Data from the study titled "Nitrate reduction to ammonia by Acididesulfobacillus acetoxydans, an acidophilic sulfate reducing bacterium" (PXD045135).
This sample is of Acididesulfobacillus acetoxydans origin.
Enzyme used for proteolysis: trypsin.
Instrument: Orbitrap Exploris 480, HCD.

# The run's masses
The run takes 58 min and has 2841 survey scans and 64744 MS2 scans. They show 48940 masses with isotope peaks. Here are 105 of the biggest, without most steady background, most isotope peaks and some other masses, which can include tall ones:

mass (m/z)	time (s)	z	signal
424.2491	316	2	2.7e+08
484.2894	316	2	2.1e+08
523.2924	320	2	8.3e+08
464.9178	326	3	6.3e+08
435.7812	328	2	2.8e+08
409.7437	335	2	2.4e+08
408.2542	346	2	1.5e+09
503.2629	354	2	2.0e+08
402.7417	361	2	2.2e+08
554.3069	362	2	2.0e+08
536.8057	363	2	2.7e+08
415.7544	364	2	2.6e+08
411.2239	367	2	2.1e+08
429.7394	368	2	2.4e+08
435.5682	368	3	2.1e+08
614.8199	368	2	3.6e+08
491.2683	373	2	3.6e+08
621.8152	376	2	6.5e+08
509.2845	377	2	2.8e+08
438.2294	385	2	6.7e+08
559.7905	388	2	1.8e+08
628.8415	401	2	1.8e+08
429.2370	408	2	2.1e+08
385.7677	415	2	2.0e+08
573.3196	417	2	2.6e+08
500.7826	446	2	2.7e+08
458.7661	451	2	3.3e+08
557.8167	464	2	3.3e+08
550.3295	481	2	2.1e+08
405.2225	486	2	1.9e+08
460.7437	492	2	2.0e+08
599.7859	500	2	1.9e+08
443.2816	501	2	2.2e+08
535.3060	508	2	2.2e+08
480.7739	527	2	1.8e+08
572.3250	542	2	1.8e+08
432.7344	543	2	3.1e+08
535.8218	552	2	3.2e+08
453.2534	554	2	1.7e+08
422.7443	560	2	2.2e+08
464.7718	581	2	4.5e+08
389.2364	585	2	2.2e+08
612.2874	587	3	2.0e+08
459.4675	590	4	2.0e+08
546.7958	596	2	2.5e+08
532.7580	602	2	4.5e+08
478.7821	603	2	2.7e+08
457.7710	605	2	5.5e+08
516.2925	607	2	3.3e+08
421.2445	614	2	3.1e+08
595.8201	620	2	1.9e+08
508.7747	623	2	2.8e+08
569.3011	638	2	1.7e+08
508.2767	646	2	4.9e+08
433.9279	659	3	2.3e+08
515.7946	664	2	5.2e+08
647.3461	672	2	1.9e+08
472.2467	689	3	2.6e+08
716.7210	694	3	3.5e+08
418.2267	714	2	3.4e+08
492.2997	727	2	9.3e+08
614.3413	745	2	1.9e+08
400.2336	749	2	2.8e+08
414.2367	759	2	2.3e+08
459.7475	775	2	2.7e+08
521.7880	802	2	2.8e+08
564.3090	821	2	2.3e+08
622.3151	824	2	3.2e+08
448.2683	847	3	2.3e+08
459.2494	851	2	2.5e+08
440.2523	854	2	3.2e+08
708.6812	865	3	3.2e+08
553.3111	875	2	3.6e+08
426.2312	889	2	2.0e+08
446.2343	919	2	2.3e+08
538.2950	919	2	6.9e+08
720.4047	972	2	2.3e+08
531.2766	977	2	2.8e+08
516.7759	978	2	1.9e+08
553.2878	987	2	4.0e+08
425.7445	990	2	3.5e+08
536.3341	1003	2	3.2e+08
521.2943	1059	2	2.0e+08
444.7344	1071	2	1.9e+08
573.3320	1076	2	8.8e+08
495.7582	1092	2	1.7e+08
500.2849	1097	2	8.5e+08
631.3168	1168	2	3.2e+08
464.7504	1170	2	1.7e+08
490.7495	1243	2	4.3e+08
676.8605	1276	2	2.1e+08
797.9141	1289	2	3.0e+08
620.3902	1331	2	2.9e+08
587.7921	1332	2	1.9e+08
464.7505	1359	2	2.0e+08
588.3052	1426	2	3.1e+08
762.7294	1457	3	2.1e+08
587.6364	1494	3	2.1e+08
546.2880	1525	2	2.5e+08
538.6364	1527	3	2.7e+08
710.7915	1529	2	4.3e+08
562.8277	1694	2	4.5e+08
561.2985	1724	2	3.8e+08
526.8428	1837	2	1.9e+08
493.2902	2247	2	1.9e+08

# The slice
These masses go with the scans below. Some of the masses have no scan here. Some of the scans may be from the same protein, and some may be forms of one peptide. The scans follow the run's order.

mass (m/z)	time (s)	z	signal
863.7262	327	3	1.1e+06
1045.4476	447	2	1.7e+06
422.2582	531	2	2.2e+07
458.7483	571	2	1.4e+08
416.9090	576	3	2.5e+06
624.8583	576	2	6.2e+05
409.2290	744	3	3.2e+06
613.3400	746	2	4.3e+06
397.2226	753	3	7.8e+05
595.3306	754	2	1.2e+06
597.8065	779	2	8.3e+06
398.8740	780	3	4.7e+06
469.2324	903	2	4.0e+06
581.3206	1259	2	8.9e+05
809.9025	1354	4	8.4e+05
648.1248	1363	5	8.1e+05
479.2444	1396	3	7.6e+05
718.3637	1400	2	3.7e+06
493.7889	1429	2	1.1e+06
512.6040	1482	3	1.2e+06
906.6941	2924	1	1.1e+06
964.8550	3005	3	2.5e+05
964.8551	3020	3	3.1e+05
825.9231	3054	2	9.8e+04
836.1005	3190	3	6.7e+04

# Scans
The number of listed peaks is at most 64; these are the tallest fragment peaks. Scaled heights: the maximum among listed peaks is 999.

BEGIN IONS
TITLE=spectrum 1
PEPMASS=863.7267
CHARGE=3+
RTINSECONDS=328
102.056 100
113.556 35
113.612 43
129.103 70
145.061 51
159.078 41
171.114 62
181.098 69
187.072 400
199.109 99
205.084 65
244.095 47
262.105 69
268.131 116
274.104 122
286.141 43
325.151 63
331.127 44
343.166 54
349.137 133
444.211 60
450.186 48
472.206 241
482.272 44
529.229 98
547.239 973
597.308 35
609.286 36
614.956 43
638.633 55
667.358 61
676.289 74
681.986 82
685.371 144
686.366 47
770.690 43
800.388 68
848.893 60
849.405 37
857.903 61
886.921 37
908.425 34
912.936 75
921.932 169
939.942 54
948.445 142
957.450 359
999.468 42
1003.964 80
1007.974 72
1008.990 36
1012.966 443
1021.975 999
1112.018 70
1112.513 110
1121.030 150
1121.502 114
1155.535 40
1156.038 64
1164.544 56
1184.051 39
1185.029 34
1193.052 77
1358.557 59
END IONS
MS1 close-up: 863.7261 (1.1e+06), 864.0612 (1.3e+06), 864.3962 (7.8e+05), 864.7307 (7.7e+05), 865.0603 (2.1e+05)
Top hit: EGKGKNAPESGKAETDDGAAEPTSGEG (fairly high, 90%)
Protein: Preprotein translocase, YajC subunit (DEACI_2351, A0A8S0WP49)
Fragment matches: a1+ 102.056, int. SG 145.061, a2+ 159.078, int. PT-CO 171.114, int. PT-H2O 181.098, b2+ 187.072, int. PT 199.109, y2+ 205.084, y3-H2O+ 244.095, y3+ 262.105, int. PTS-H2O 268.131, int. ESG 274.104, int. PTS 286.141, y4-H2O+ 331.127, int. PTSG 343.166, y4+ 349.137, y5+ 450.186, int. PTSGE 472.206, b5-H2O+ 482.272, y6-H2O+ 529.229, y6+ 547.239, b6-NH3+ 597.308, b7-H2O+ 667.358, y7+ 676.289, b7+ 685.371, b16++ 800.388, b17-H2O++ 848.893, b17++ 857.903, b19-H2O++ 912.936, b19++ 921.932, b20-H2O++ 948.445, b20++ 957.450, b21-H2O++ 1012.966, b21++ 1021.975, b23-H2O++ 1112.018, b23-NH3++ 1112.513, b23++ 1121.030, b24-H2O++ 1155.535, b24-NH3++ 1156.038, b24++ 1164.544, b25-H2O++ 1184.051, b25++ 1193.052

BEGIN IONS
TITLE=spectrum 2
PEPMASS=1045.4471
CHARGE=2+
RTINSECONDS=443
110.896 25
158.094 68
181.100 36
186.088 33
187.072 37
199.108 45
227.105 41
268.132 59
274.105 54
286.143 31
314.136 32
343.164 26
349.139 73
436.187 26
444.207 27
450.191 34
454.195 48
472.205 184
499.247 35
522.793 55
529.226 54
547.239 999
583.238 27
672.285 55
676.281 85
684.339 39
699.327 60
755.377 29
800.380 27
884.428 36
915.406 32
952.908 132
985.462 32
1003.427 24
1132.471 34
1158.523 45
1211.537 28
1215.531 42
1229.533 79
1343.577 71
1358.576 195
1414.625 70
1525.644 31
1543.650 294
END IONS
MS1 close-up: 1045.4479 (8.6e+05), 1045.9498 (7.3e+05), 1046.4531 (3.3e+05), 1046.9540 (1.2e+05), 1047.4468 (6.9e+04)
Relative to scan 1, this peptide measures about 499.28 Da lighter. Shared peaks include that scan's y4+, y5+, y6+ and y7+. Shifted by that mass, divided by the ion's charge: that scan's b7+ to 186.088 (b2+ here), b19++ to 672.285 (b14++ here).
Top hit: NAPESGKAETDDGAAEPTSGEG (high, 99%)
Protein: Preprotein translocase, YajC subunit (DEACI_2351, A0A8S0WP49)
Fragment matches: a2+ 158.094, int. PT-H2O 181.100, b2+ 186.088, y2-H2O+ 187.072, int. PT 199.108, int. PE 227.105, int. PTS-H2O 268.132, int. ESG 274.105, int. PTS 286.143, int. PES 314.136, int. PTSG 343.164, y4+ 349.139, y5+ 450.191, int. PTSGE 472.205, y6-H2O+ 529.226, y6+ 547.239, b14++ 672.285, y7+ 676.281, b7+ 684.339, b8+ 755.377, b9+ 884.428, y20++ 952.908, b10+ 985.462, b12+ 1215.531, b14+ 1343.577, b15+ 1414.625, b16-H2O+ 1525.644, b16+ 1543.650

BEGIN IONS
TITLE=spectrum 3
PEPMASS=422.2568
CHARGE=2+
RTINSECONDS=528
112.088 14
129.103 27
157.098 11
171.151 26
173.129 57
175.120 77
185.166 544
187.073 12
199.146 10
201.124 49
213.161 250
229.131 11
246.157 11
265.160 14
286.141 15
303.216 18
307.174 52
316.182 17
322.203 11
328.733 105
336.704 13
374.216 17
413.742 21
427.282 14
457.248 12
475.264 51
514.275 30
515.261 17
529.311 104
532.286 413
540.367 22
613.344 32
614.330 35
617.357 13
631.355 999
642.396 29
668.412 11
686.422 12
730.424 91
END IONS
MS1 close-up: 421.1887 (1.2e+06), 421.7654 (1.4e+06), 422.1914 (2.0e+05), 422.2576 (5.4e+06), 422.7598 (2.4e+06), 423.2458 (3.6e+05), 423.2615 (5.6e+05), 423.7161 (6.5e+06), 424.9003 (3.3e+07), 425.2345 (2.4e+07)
Top hit: LVVGTQAR (high, 99%)
Protein: Urocanate hydratase (hutU, A0A8S0W209)
Fragment matches: imm(R-NH3) 112.088, int. VG-CO 129.103, int. VG 157.098, int. VV-CO 171.151, y1+ 175.120, a2+ 185.166, int. VV 199.146, b2+ 213.161, y2-NH3+ 229.131, y2+ 246.157, y6-H2O++ 307.174, y6++ 316.182, y3+ 374.216, precursor-NH3++ 413.742, y4+ 475.264, y5-H2O+ 514.275, y5-NH3+ 515.261, y5+ 532.286, y6-H2O+ 613.344, y6-NH3+ 614.330, y6+ 631.355, y7+ 730.424

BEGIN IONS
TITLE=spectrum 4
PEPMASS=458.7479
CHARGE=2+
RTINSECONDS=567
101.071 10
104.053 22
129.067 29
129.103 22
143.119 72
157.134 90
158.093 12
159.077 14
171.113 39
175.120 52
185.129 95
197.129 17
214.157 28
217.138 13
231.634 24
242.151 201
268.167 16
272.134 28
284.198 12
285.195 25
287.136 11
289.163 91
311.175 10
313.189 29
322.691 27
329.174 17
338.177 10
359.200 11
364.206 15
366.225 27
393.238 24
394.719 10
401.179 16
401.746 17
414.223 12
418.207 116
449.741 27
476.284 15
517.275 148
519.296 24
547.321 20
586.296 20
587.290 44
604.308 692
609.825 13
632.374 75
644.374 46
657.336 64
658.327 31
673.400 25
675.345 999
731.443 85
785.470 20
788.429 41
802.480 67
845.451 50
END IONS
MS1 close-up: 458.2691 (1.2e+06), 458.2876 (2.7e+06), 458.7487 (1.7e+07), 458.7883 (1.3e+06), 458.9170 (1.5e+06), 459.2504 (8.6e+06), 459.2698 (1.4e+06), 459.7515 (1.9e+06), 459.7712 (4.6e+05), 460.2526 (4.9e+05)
Top hit: AGIASVENR (high, 99%)
Protein: Preprotein translocase, YajC subunit (DEACI_2351, A0A8S0WP49)
Fragment matches: a2+ 101.071, b2+ 129.067, int. GI-CO 143.119, y1-NH3+ 158.093, int. AS 159.077, int. GI 171.113, y1+ 175.120, a3+ 214.157, b3+ 242.151, y2-NH3+ 272.134, a4+ 285.195, y2+ 289.163, b4+ 313.189, y6-H2O++ 329.174, y6++ 338.177, y7++ 394.719, y3-NH3+ 401.179, y8-H2O++ 414.223, y3+ 418.207, precursor-H2O++ 449.741, y4+ 517.275, y5-H2O+ 586.296, y5+ 604.308, y6-H2O+ 657.336, y6+ 675.345, y7+ 788.429, y8+ 845.451
Probably mixed in: IAVLDRTK/2 at m/z 458.29, with b2+ 185.129, b3+ 284.198, y5+ 632.374, y6+ 731.443, y7+ 802.480

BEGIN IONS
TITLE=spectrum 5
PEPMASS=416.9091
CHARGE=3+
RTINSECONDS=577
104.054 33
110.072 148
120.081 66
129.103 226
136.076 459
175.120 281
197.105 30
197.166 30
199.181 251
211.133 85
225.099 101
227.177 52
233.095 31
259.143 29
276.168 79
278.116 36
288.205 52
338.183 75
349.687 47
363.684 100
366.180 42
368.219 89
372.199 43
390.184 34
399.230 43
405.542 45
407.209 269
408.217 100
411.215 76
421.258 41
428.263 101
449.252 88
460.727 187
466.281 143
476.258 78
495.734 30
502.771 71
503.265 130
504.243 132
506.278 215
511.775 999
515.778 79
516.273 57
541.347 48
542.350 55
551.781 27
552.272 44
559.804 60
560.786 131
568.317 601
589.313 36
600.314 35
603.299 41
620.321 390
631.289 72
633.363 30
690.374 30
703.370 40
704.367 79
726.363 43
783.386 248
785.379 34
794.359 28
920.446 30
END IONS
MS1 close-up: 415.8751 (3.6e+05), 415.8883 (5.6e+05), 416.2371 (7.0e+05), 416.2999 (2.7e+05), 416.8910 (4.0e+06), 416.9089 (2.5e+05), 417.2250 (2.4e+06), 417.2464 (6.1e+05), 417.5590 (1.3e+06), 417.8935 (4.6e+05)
Top hit: LLATDREKFR (high, 99%)
Protein: Urocanate hydratase (hutU, A0A8S0W209)
Fragment matches: imm(F) 120.081, y1+ 175.120, a2+ 199.181, b2+ 227.177, y5++ 368.219, y7++ 476.258, y8-H2O++ 502.771, y8-NH3++ 503.265, y8++ 511.775, y9-NH3++ 559.804, y9++ 568.317
Probably mixed in: KLSHYNVMTR/3 at m/z 416.89, with y2+ 276.168, y3+ 407.209, b4+ 466.281, y4+ 506.278, y5+ 620.321, y6+ 783.386, y7+ 920.446

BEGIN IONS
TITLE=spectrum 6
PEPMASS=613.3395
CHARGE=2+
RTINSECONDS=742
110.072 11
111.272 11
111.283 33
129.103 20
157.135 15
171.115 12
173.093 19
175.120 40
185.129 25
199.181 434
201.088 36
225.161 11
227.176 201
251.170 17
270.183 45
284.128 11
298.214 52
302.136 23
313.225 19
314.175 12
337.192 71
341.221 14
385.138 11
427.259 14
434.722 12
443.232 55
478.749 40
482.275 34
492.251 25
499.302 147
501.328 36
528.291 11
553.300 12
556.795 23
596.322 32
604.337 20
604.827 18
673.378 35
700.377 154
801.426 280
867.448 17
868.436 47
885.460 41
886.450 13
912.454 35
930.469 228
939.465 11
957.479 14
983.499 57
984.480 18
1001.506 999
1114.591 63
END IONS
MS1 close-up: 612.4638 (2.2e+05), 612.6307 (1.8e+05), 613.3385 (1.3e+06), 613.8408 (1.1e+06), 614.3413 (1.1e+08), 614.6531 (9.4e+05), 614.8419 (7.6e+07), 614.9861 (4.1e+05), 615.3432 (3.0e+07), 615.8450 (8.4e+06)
Top hit: LGVAPDGDLRGR (high, 99%)
Protein: Urocanate hydratase (hutU, A0A8S0W209)
Fragment matches: b2+ 171.115, y1+ 175.120, b3+ 270.183, a4+ 313.225, y6++ 337.192, b4+ 341.221, y8-NH3++ 434.722, y8++ 443.232, y9++ 478.749, y4+ 501.328, y10++ 528.291, b6+ 553.300, y11++ 556.795, precursor-H2O++ 604.337, precursor-NH3++ 604.827, y6+ 673.378, y8-H2O+ 867.448, y8-NH3+ 868.436, y8+ 885.460, y9-NH3+ 939.465

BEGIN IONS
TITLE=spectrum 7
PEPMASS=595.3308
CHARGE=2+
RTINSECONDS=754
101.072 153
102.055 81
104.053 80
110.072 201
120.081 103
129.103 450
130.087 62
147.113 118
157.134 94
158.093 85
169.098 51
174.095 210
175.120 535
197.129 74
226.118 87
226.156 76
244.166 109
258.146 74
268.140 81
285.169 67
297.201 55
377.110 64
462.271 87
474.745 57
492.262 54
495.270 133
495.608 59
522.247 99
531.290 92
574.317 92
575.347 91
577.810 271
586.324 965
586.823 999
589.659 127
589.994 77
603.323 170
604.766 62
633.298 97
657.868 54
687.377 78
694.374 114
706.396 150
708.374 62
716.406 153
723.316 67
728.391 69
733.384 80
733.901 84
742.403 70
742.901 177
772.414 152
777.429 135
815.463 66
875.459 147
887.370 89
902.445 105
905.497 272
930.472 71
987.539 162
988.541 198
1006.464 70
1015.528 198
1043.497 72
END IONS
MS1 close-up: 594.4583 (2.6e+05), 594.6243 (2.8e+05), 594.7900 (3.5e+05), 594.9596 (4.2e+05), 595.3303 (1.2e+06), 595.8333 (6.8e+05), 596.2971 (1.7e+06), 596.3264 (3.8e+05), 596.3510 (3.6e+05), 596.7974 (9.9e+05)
Top hit: QRQAMLSSLR (high, 99%)
Protein: Preprotein translocase, YajC subunit (DEACI_2351, A0A8S0WP49)
Fragment matches: a1+ 101.072, imm(M) 104.053, y1-NH3+ 158.093, y1+ 175.120, b2-NH3+ 268.140, b2+ 285.169, y4+ 462.271, y9++ 531.290, y5+ 575.347, precursor-H2O++ 586.324, precursor-NH3++ 586.823, y6+ 706.396, b6+ 728.391, y7+ 777.429, b8+ 902.445, y8+ 905.497, a9+ 987.539, a9+ M+1 988.541, b9+ 1015.528

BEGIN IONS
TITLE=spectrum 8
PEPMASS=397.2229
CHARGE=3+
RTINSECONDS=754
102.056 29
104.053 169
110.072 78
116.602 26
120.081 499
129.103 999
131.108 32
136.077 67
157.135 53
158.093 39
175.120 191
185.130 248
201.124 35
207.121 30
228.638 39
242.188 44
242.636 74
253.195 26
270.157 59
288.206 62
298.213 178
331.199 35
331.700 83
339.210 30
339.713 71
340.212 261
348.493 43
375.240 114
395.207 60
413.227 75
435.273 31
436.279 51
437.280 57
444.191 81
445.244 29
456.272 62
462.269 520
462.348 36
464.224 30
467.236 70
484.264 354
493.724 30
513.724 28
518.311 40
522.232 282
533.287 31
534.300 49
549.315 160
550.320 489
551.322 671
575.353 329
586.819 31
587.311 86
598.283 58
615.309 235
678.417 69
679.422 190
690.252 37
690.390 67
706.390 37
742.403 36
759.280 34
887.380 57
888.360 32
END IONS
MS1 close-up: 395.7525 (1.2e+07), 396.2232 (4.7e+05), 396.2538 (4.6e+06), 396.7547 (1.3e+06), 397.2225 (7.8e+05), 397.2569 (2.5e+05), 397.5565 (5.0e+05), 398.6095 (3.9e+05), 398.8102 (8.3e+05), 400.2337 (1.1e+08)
Same neutral mass as scan 7, at another charge and at about the same time. The peaks in common include that scan's y1+, y4+, y5+ and y6+.
Top hit: QRQAMLSSLR (high, 99%)
Protein: Preprotein translocase, YajC subunit (DEACI_2351, A0A8S0WP49)
Fragment matches: imm(M) 104.053, y1-NH3+ 158.093, y1+ 175.120, b4++ 242.636, y2+ 288.206, y3+ 375.240, b3+ 413.227, y4-NH3+ 445.244, a4+ 456.272, y4+ 462.269, b4-NH3+ 467.236, b4+ 484.264, y5+ 575.353, a5+ 587.311, b5-NH3+ 598.283, b5+ 615.309, y6+ 706.390

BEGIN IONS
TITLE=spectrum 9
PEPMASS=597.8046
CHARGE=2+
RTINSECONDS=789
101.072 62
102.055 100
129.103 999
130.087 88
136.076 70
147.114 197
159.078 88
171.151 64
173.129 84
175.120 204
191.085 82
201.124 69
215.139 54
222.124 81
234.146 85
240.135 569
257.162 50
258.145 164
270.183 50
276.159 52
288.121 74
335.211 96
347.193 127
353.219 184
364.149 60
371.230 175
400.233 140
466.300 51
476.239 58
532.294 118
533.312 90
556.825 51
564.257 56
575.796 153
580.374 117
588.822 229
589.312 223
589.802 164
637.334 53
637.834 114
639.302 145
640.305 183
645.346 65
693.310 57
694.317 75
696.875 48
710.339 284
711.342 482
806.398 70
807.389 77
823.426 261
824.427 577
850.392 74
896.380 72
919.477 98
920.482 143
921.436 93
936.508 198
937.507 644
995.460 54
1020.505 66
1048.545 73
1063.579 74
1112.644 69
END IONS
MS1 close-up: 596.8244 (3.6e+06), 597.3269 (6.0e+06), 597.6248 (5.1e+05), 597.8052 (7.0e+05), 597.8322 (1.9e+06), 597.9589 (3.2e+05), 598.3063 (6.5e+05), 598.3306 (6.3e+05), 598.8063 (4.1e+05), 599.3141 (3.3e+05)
Top hit: TRYEQGWVR (fairly high, 85%)
Protein: Urocanate hydratase (hutU, A0A8S0W209)
Fragment matches: imm(Q) 101.072, imm(E) 102.055, imm(Y) 136.076, y1+ 175.120, y2-NH3+ 257.162, y5+ 645.346, b7+ 921.436, b8+ 1020.505

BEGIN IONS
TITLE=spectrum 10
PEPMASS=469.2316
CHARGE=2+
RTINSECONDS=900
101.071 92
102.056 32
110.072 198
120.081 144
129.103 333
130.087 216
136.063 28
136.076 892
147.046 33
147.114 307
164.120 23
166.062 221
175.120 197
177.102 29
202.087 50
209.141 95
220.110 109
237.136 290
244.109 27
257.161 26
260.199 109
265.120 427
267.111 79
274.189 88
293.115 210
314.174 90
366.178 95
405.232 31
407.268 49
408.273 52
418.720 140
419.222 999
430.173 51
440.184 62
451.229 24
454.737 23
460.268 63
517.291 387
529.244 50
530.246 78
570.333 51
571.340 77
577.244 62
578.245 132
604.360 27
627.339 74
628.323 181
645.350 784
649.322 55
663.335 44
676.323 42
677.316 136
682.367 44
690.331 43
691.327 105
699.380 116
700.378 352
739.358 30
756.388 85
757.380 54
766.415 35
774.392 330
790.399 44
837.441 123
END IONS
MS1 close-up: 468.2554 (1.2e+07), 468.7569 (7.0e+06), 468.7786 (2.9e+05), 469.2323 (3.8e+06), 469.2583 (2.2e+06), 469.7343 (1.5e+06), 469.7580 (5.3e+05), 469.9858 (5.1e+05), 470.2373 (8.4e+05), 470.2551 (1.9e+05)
Top hit: YEQGWVR (high, 99%)
Protein: Urocanate hydratase (hutU, A0A8S0W209)
Fragment matches: imm(Q) 101.071, imm(E) 102.056, imm(Y) 136.076, y1+ 175.120, y2-NH3+ 257.161, a2+ 265.120, y2+ 274.189, b2+ 293.115, y3+ 460.268, y4+ 517.291, y5-NH3+ 628.323, y5+ 645.350, y6-H2O+ 756.388, y6+ 774.392
Probably mixed in: VHEYFLK/2 at m/z 468.26, with y1+ 147.114, b2+ 237.136, y2+ 260.199, b3+ 366.178, y3+ 407.268, b4+ 529.244, y4+ 570.333

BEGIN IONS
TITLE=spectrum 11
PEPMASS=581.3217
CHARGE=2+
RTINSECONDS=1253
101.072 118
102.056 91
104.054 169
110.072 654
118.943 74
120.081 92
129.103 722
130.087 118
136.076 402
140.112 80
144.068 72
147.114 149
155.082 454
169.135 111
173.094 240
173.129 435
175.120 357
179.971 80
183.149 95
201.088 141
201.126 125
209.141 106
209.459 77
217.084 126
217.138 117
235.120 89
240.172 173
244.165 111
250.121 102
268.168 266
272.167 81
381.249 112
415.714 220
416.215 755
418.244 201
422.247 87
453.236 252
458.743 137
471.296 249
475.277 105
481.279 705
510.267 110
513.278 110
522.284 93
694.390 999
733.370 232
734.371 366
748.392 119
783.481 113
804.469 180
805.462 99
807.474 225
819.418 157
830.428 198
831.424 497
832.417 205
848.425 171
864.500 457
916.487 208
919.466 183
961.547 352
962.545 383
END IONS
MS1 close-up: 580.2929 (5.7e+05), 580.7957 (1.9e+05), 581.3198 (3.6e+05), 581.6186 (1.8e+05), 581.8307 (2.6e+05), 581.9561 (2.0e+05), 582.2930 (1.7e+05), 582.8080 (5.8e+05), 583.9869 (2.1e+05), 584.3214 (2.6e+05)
Top hit: EAPGIIYAATR (high, 99%)
Protein: DNA helicase RecQ (DEACI_1288, A0A8S0Y2C7)
Fragment matches: a1+ 102.056, imm(Y) 136.076, a2+ 173.094, y1+ 175.120, b2+ 201.088, int. PGI 268.168, int. PGII 381.249, y4+ 418.244, y9++ 481.279, y6+ 694.390, y7+ 807.474, y8+ 864.500, y9+ 961.547, y9+ M+1 962.545

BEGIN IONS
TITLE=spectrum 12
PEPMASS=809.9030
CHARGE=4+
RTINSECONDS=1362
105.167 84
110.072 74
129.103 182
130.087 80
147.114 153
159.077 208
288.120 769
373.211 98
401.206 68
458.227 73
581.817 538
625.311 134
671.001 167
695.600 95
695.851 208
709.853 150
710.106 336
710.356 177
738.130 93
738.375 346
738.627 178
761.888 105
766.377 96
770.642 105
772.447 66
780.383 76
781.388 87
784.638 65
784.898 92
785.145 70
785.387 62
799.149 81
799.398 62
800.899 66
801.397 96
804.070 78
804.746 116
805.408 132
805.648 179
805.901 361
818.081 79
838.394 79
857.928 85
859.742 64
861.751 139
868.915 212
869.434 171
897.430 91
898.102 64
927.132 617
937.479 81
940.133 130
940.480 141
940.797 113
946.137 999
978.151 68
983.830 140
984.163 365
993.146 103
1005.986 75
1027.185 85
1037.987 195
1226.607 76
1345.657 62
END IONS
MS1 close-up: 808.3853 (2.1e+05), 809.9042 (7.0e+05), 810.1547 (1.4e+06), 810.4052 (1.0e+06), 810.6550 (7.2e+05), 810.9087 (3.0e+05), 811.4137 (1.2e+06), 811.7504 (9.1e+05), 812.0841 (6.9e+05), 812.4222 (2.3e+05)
Top hit: TGEIGPVMLGRDHHDVSGTDSPFRETANIK (fairly high, 90%)
Protein: Urocanate hydratase (hutU, A0A8S0W209)
Fragment matches: imm(H) 110.072, y1-H2O+ 129.103, y1-NH3+ 130.087, y1+ 147.114, b2+ 159.077, b3+ 288.120, a4+ 373.211, b4+ 401.206, b5+ 458.227, y10++ 581.817, y17+++ 625.311, y18+++ 671.001, y13-NH3++ 709.853, y13-NH3++ M+1 710.356, y27++++ 738.130, y14++ 761.888, y21+++ 780.383, y29++++ 784.638, b8+ 785.387, b15-H2O++ 799.398, precursor-H2O++++ 805.408, precursor-NH3++++ 805.648, precursor-NH3++++ M+1 805.901, y22+++ 818.081, b16++ 857.928, y23+++ 861.751, y16++ 868.915, y25+++ 927.132, b10-H2O+ 937.479, y26+++ 946.137, y27+++ 983.830, y27+++ M+1 984.163, b28+++ 993.146, y18++ 1005.986, b20++ 1037.987, b12+ 1226.607, b13-H2O+ 1345.657

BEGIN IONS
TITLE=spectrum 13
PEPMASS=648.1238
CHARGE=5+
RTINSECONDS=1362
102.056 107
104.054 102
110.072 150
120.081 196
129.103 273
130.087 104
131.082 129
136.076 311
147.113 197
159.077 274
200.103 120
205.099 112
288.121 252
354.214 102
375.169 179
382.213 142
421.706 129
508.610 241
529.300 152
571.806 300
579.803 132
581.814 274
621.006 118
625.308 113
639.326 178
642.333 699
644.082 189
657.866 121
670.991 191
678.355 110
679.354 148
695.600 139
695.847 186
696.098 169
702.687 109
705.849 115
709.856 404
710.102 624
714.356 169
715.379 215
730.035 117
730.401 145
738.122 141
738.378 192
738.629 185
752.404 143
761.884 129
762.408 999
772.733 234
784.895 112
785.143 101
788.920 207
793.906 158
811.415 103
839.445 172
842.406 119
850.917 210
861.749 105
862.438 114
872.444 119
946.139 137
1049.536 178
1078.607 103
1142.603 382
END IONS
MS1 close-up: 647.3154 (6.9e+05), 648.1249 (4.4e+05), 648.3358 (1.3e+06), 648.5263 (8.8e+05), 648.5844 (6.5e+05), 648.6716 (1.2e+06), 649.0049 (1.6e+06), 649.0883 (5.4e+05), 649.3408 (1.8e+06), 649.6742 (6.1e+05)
The same neutral mass as scan 12, in a different charge state and at about the same time. The peaks in common include scan 12's b3+, y1+, y10++, y14++, y17+++, y18+++, y23+++ and y26+++.
Top hit: TGEIGPVMLGRDHHDVSGTDSPFRETANIK (fairly high, 90%)
Protein: Urocanate hydratase (hutU, A0A8S0W209)
Fragment matches: imm(E) 102.056, imm(M) 104.054, imm(H) 110.072, imm(F) 120.081, y1-H2O+ 129.103, y1-NH3+ 130.087, a2+ 131.082, y1+ 147.113, b2+ 159.077, b3+ 288.121, y5-NH3+ 529.300, y10++ 581.814, y17+++ 625.308, y11++ 639.326, y18+++ 670.991, y13-NH3++ 709.856, y14++ 761.884, y15++ 811.415, y23+++ 861.749, y26+++ 946.139

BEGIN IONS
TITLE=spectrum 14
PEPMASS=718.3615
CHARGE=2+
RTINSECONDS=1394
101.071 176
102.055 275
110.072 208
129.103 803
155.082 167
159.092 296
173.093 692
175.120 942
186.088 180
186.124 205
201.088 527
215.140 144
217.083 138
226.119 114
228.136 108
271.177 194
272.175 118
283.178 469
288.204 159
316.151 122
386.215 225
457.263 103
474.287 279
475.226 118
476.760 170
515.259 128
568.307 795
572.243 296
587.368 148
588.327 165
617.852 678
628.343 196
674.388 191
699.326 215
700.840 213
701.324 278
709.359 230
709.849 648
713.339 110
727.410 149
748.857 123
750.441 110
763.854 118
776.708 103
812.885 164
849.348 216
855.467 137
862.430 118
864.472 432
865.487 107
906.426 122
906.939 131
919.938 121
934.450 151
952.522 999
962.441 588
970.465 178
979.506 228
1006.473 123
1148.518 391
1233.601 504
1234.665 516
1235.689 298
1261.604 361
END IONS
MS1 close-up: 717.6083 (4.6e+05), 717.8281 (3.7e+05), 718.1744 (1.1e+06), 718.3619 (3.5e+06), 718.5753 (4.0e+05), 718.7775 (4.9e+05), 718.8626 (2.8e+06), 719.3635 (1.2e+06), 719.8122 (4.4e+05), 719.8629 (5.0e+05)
Top hit: GQDRDNYIWIR (high, 99%)
Protein: Urocanate hydratase (hutU, A0A8S0W209)
Fragment matches: imm(Q) 101.071, imm(W) 159.092, y1+ 175.120, b2+ 186.088, y2-NH3+ 271.177, y2+ 288.204, y3-NH3+ 457.263, y3+ 474.287, y8++ 568.307, b5+ 572.243, y4+ 587.368, precursor-H2O++ 709.359, precursor-NH3++ 709.849, y5+ 750.441, b7+ 849.348, y6+ 864.472, b8+ 962.441, y7+ 979.506, b9+ 1148.518, y9-NH3+ 1233.601, b10+ 1261.604
Probably mixed in: AETDVVTISHHHFDHDAVQVLPGKPQVIEGPGR/5 at m/z 717.97, with b2+ 201.088, y4+ 386.215, y5+ 515.259, y6+ 628.343, y7+ 727.410, y8+ 855.467, y9+ 952.522

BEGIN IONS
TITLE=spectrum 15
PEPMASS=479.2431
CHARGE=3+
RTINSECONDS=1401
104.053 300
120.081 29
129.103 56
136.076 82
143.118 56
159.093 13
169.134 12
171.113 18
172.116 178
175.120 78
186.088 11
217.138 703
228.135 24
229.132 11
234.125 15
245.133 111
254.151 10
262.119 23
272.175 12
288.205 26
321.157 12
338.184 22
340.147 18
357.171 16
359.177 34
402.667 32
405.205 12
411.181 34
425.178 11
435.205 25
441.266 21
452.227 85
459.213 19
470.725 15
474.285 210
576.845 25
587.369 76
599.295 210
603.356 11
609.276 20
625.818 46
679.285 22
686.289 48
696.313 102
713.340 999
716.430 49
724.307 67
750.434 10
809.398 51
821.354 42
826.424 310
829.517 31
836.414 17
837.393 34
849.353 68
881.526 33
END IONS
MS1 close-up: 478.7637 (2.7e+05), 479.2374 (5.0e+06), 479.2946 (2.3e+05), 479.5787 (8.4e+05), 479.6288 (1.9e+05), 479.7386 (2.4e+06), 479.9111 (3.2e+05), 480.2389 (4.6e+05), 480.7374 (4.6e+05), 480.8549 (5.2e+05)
The same neutral mass as scan 14, in a different charge state and at about the same time. The peaks in common include scan 14's b2+, b7+, y1+, y2+, y3+, y4+ and y5+.
Top hit: GQDRDNYIWIR (high, 99%)
Protein: Urocanate hydratase (hutU, A0A8S0W209)
Fragment matches: imm(Y) 136.076, imm(W) 159.093, y1+ 175.120, b2+ 186.088, y3-NH3++ 229.132, y2+ 288.205, b7++ 425.178, y3+ 474.285, y4+ 587.369, y9++ 625.818, b6+ 686.289, y5+ 750.434, a7+ 821.354, b7+ 849.353

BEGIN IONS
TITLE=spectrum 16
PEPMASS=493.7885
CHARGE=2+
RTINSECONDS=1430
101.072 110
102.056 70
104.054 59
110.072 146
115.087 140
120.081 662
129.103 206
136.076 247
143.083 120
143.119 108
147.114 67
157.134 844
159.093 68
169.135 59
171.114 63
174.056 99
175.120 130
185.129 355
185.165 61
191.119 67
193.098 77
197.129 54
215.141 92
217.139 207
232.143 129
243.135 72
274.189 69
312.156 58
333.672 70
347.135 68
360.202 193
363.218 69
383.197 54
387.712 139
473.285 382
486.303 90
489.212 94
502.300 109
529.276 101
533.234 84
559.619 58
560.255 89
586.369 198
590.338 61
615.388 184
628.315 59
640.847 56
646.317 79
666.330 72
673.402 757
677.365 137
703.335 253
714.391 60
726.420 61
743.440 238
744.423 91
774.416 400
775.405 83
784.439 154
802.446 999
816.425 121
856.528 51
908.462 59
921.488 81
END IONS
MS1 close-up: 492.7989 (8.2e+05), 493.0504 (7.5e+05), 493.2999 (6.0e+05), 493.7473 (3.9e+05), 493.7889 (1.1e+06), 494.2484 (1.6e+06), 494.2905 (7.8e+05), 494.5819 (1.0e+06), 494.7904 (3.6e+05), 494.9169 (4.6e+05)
Top hit: ALESLLQGR (high, 99%)
Protein: DNA helicase RecQ (DEACI_1288, A0A8S0Y2C7)
Fragment matches: imm(Q) 101.072, imm(E) 102.056, a2+ 157.134, y1+ 175.120, b2+ 185.129, int. LE-CO 215.141, y2+ 232.143, int. LE 243.135, y3+ 360.202, b4-H2O+ 383.197, y4+ 473.285, y5+ 586.369, y6+ 673.402, y7-H2O+ 784.439, y7+ 802.446

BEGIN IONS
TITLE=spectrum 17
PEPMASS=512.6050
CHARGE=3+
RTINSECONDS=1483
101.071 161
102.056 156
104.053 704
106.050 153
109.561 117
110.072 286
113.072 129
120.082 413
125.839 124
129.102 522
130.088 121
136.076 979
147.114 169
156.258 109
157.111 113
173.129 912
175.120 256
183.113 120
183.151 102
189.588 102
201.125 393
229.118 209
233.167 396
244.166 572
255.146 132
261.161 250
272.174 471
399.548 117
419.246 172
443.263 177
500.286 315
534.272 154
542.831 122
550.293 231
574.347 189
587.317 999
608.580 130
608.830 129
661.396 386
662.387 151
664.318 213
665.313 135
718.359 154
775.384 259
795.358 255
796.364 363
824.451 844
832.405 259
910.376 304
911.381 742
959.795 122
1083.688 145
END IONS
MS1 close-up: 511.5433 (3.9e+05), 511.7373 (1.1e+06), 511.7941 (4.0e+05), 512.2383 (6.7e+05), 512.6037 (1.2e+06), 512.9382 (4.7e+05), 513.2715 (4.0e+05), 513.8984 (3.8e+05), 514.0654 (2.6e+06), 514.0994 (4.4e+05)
Top hit: LFVSSGLGGMSGAQPK (high, 99%)
Protein: Urocanate hydratase (hutU, A0A8S0W209)
Fragment matches: imm(Q) 101.071, imm(M) 104.053, imm(F) 120.082, y1-H2O+ 129.102, y1-NH3+ 130.088, y1+ 147.114, a2+ 233.167, y2+ 244.166, b2+ 261.161, y4+ 443.263, y5+ 500.286, y6+ 587.317, y7+ 718.359, y8+ 775.384, y9+ 832.405

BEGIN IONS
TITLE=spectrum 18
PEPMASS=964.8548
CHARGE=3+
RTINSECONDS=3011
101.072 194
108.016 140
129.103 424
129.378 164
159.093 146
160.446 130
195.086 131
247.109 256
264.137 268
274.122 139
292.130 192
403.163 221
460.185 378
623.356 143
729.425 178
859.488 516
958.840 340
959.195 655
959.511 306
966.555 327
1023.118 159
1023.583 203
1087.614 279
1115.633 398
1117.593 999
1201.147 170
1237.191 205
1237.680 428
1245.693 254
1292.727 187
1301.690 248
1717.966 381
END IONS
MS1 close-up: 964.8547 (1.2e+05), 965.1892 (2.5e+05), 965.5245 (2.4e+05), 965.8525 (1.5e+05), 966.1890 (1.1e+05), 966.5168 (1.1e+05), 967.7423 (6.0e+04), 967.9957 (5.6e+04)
Top hit: QYQGWGQITLPYLVKPEFLEDLVR (fairly high, 90%)
Protein: Urocanate hydratase (hutU, A0A8S0W209)
Fragment matches: a1+ 101.072, imm(W) 159.093, a2+ 264.137, b2-H2O+ 274.122, b2+ 292.130, b3-NH3+ 403.163, b4-NH3+ 460.185, y10++ 623.356, y12++ 729.425, y14++ 859.488, precursor-H2O+++ 958.840, precursor-NH3+++ 959.195, y16++ 966.555, y19++ 1115.633, y9+ 1117.593, y21++ 1237.191, y10+ 1245.693, b22-NH3++ 1301.690, y14+ 1717.966

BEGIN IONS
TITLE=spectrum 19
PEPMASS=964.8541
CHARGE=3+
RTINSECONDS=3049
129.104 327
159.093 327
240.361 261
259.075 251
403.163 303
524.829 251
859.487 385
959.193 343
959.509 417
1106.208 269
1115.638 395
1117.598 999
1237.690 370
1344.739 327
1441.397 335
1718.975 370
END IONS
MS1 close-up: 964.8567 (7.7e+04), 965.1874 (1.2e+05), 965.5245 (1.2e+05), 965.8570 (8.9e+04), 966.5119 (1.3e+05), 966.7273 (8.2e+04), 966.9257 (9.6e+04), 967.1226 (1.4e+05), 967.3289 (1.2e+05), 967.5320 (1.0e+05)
The same precursor as scan 18. Shared peaks include that scan's y9+, y14++ and y19++.
Top hit: QYQGWGQITLPYLVKPEFLEDLVR (low, 60%)
Protein: Urocanate hydratase (hutU, A0A8S0W209), if the peptide is right
Fragment matches: imm(W) 159.093, b3-NH3+ 403.163, y14++ 859.487, y19++ 1115.638, y9+ 1117.598, y11+ 1344.739

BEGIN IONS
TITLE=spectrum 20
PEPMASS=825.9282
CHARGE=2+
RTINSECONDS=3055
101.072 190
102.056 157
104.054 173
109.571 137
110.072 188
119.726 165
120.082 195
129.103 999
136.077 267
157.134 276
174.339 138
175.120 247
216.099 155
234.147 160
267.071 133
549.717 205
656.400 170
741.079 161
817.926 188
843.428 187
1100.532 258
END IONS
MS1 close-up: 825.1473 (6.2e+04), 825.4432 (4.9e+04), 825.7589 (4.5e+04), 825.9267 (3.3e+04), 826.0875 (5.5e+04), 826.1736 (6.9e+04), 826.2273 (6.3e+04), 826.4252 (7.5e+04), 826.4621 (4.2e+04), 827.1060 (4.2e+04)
Top hit: not identified

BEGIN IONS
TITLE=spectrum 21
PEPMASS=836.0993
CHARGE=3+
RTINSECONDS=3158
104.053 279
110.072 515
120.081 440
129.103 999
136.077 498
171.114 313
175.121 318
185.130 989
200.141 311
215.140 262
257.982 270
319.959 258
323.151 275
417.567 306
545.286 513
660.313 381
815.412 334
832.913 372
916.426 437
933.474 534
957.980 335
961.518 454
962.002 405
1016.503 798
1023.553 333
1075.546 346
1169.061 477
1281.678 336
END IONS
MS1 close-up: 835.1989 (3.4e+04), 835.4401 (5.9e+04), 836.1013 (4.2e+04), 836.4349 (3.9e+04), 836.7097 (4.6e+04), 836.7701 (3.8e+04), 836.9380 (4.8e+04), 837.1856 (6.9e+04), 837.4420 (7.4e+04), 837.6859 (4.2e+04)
Top hit: unidentified

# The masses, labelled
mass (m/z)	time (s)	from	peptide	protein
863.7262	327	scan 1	EGKGKNAPESGKAETDDGAAEPTSGEG	Preprotein translocase, YajC subunit (A0A8S0WP49)
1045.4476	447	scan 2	NAPESGKAETDDGAAEPTSGEG	Preprotein translocase, YajC subunit (A0A8S0WP49)
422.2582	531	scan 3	LVVGTQAR	hutU
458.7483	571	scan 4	AGIASVENR	Preprotein translocase, YajC subunit (A0A8S0WP49)
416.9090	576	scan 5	LLATDREKFR	hutU
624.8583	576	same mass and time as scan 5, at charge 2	LLATDREKFR	hutU
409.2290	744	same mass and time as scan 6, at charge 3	LGVAPDGDLRGR	hutU
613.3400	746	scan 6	LGVAPDGDLRGR	hutU
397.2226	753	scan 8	QRQAMLSSLR	Preprotein translocase, YajC subunit (A0A8S0WP49)
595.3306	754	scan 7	QRQAMLSSLR	Preprotein translocase, YajC subunit (A0A8S0WP49)
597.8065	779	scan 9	TRYEQGWVR	hutU
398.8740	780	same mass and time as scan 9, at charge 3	TRYEQGWVR	hutU
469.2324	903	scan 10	YEQGWVR	hutU
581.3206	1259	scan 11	EAPGIIYAATR	DNA helicase RecQ (A0A8S0Y2C7)
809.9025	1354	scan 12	TGEIGPVMLGRDHHDVSGTDSPFRETANIK	hutU
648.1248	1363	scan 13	TGEIGPVMLGRDHHDVSGTDSPFRETANIK	hutU
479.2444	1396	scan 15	GQDRDNYIWIR	hutU
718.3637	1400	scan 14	GQDRDNYIWIR	hutU
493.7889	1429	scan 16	ALESLLQGR	DNA helicase RecQ (A0A8S0Y2C7)
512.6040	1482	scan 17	LFVSSGLGGMSGAQPK	hutU
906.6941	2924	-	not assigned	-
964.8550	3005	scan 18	QYQGWGQITLPYLVKPEFLEDLVR	hutU
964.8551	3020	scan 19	QYQGWGQITLPYLVKPEFLEDLVR (uncertain)	hutU, if the peptide is right
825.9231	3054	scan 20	not assigned	-
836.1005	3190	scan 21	not assigned	-

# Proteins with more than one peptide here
- Scans 1, 2, 4, 7 and 8: 4 peptides of Preprotein translocase, YajC subunit (DEACI_2351, A0A8S0WP49). These scans cover residues 34-43, 81-89 and 108-134 of its 134 residues.
- Scans 3, 5, 6, 9, 10, 12, 13, 14, 15, 17 and 18: 9 peptides of Urocanate hydratase (hutU, A0A8S0W209). These scans cover residues 240-267, 288-296, 371-380, 485-495, 502-509, 531-560 and 650-673 of its 679 residues. Scan 19 may belong here too.
- Scans 11 and 16: 2 peptides of DNA helicase RecQ (DEACI_1288, A0A8S0Y2C7). These scans cover residues 26-34 and 230-240 of its 606 residues.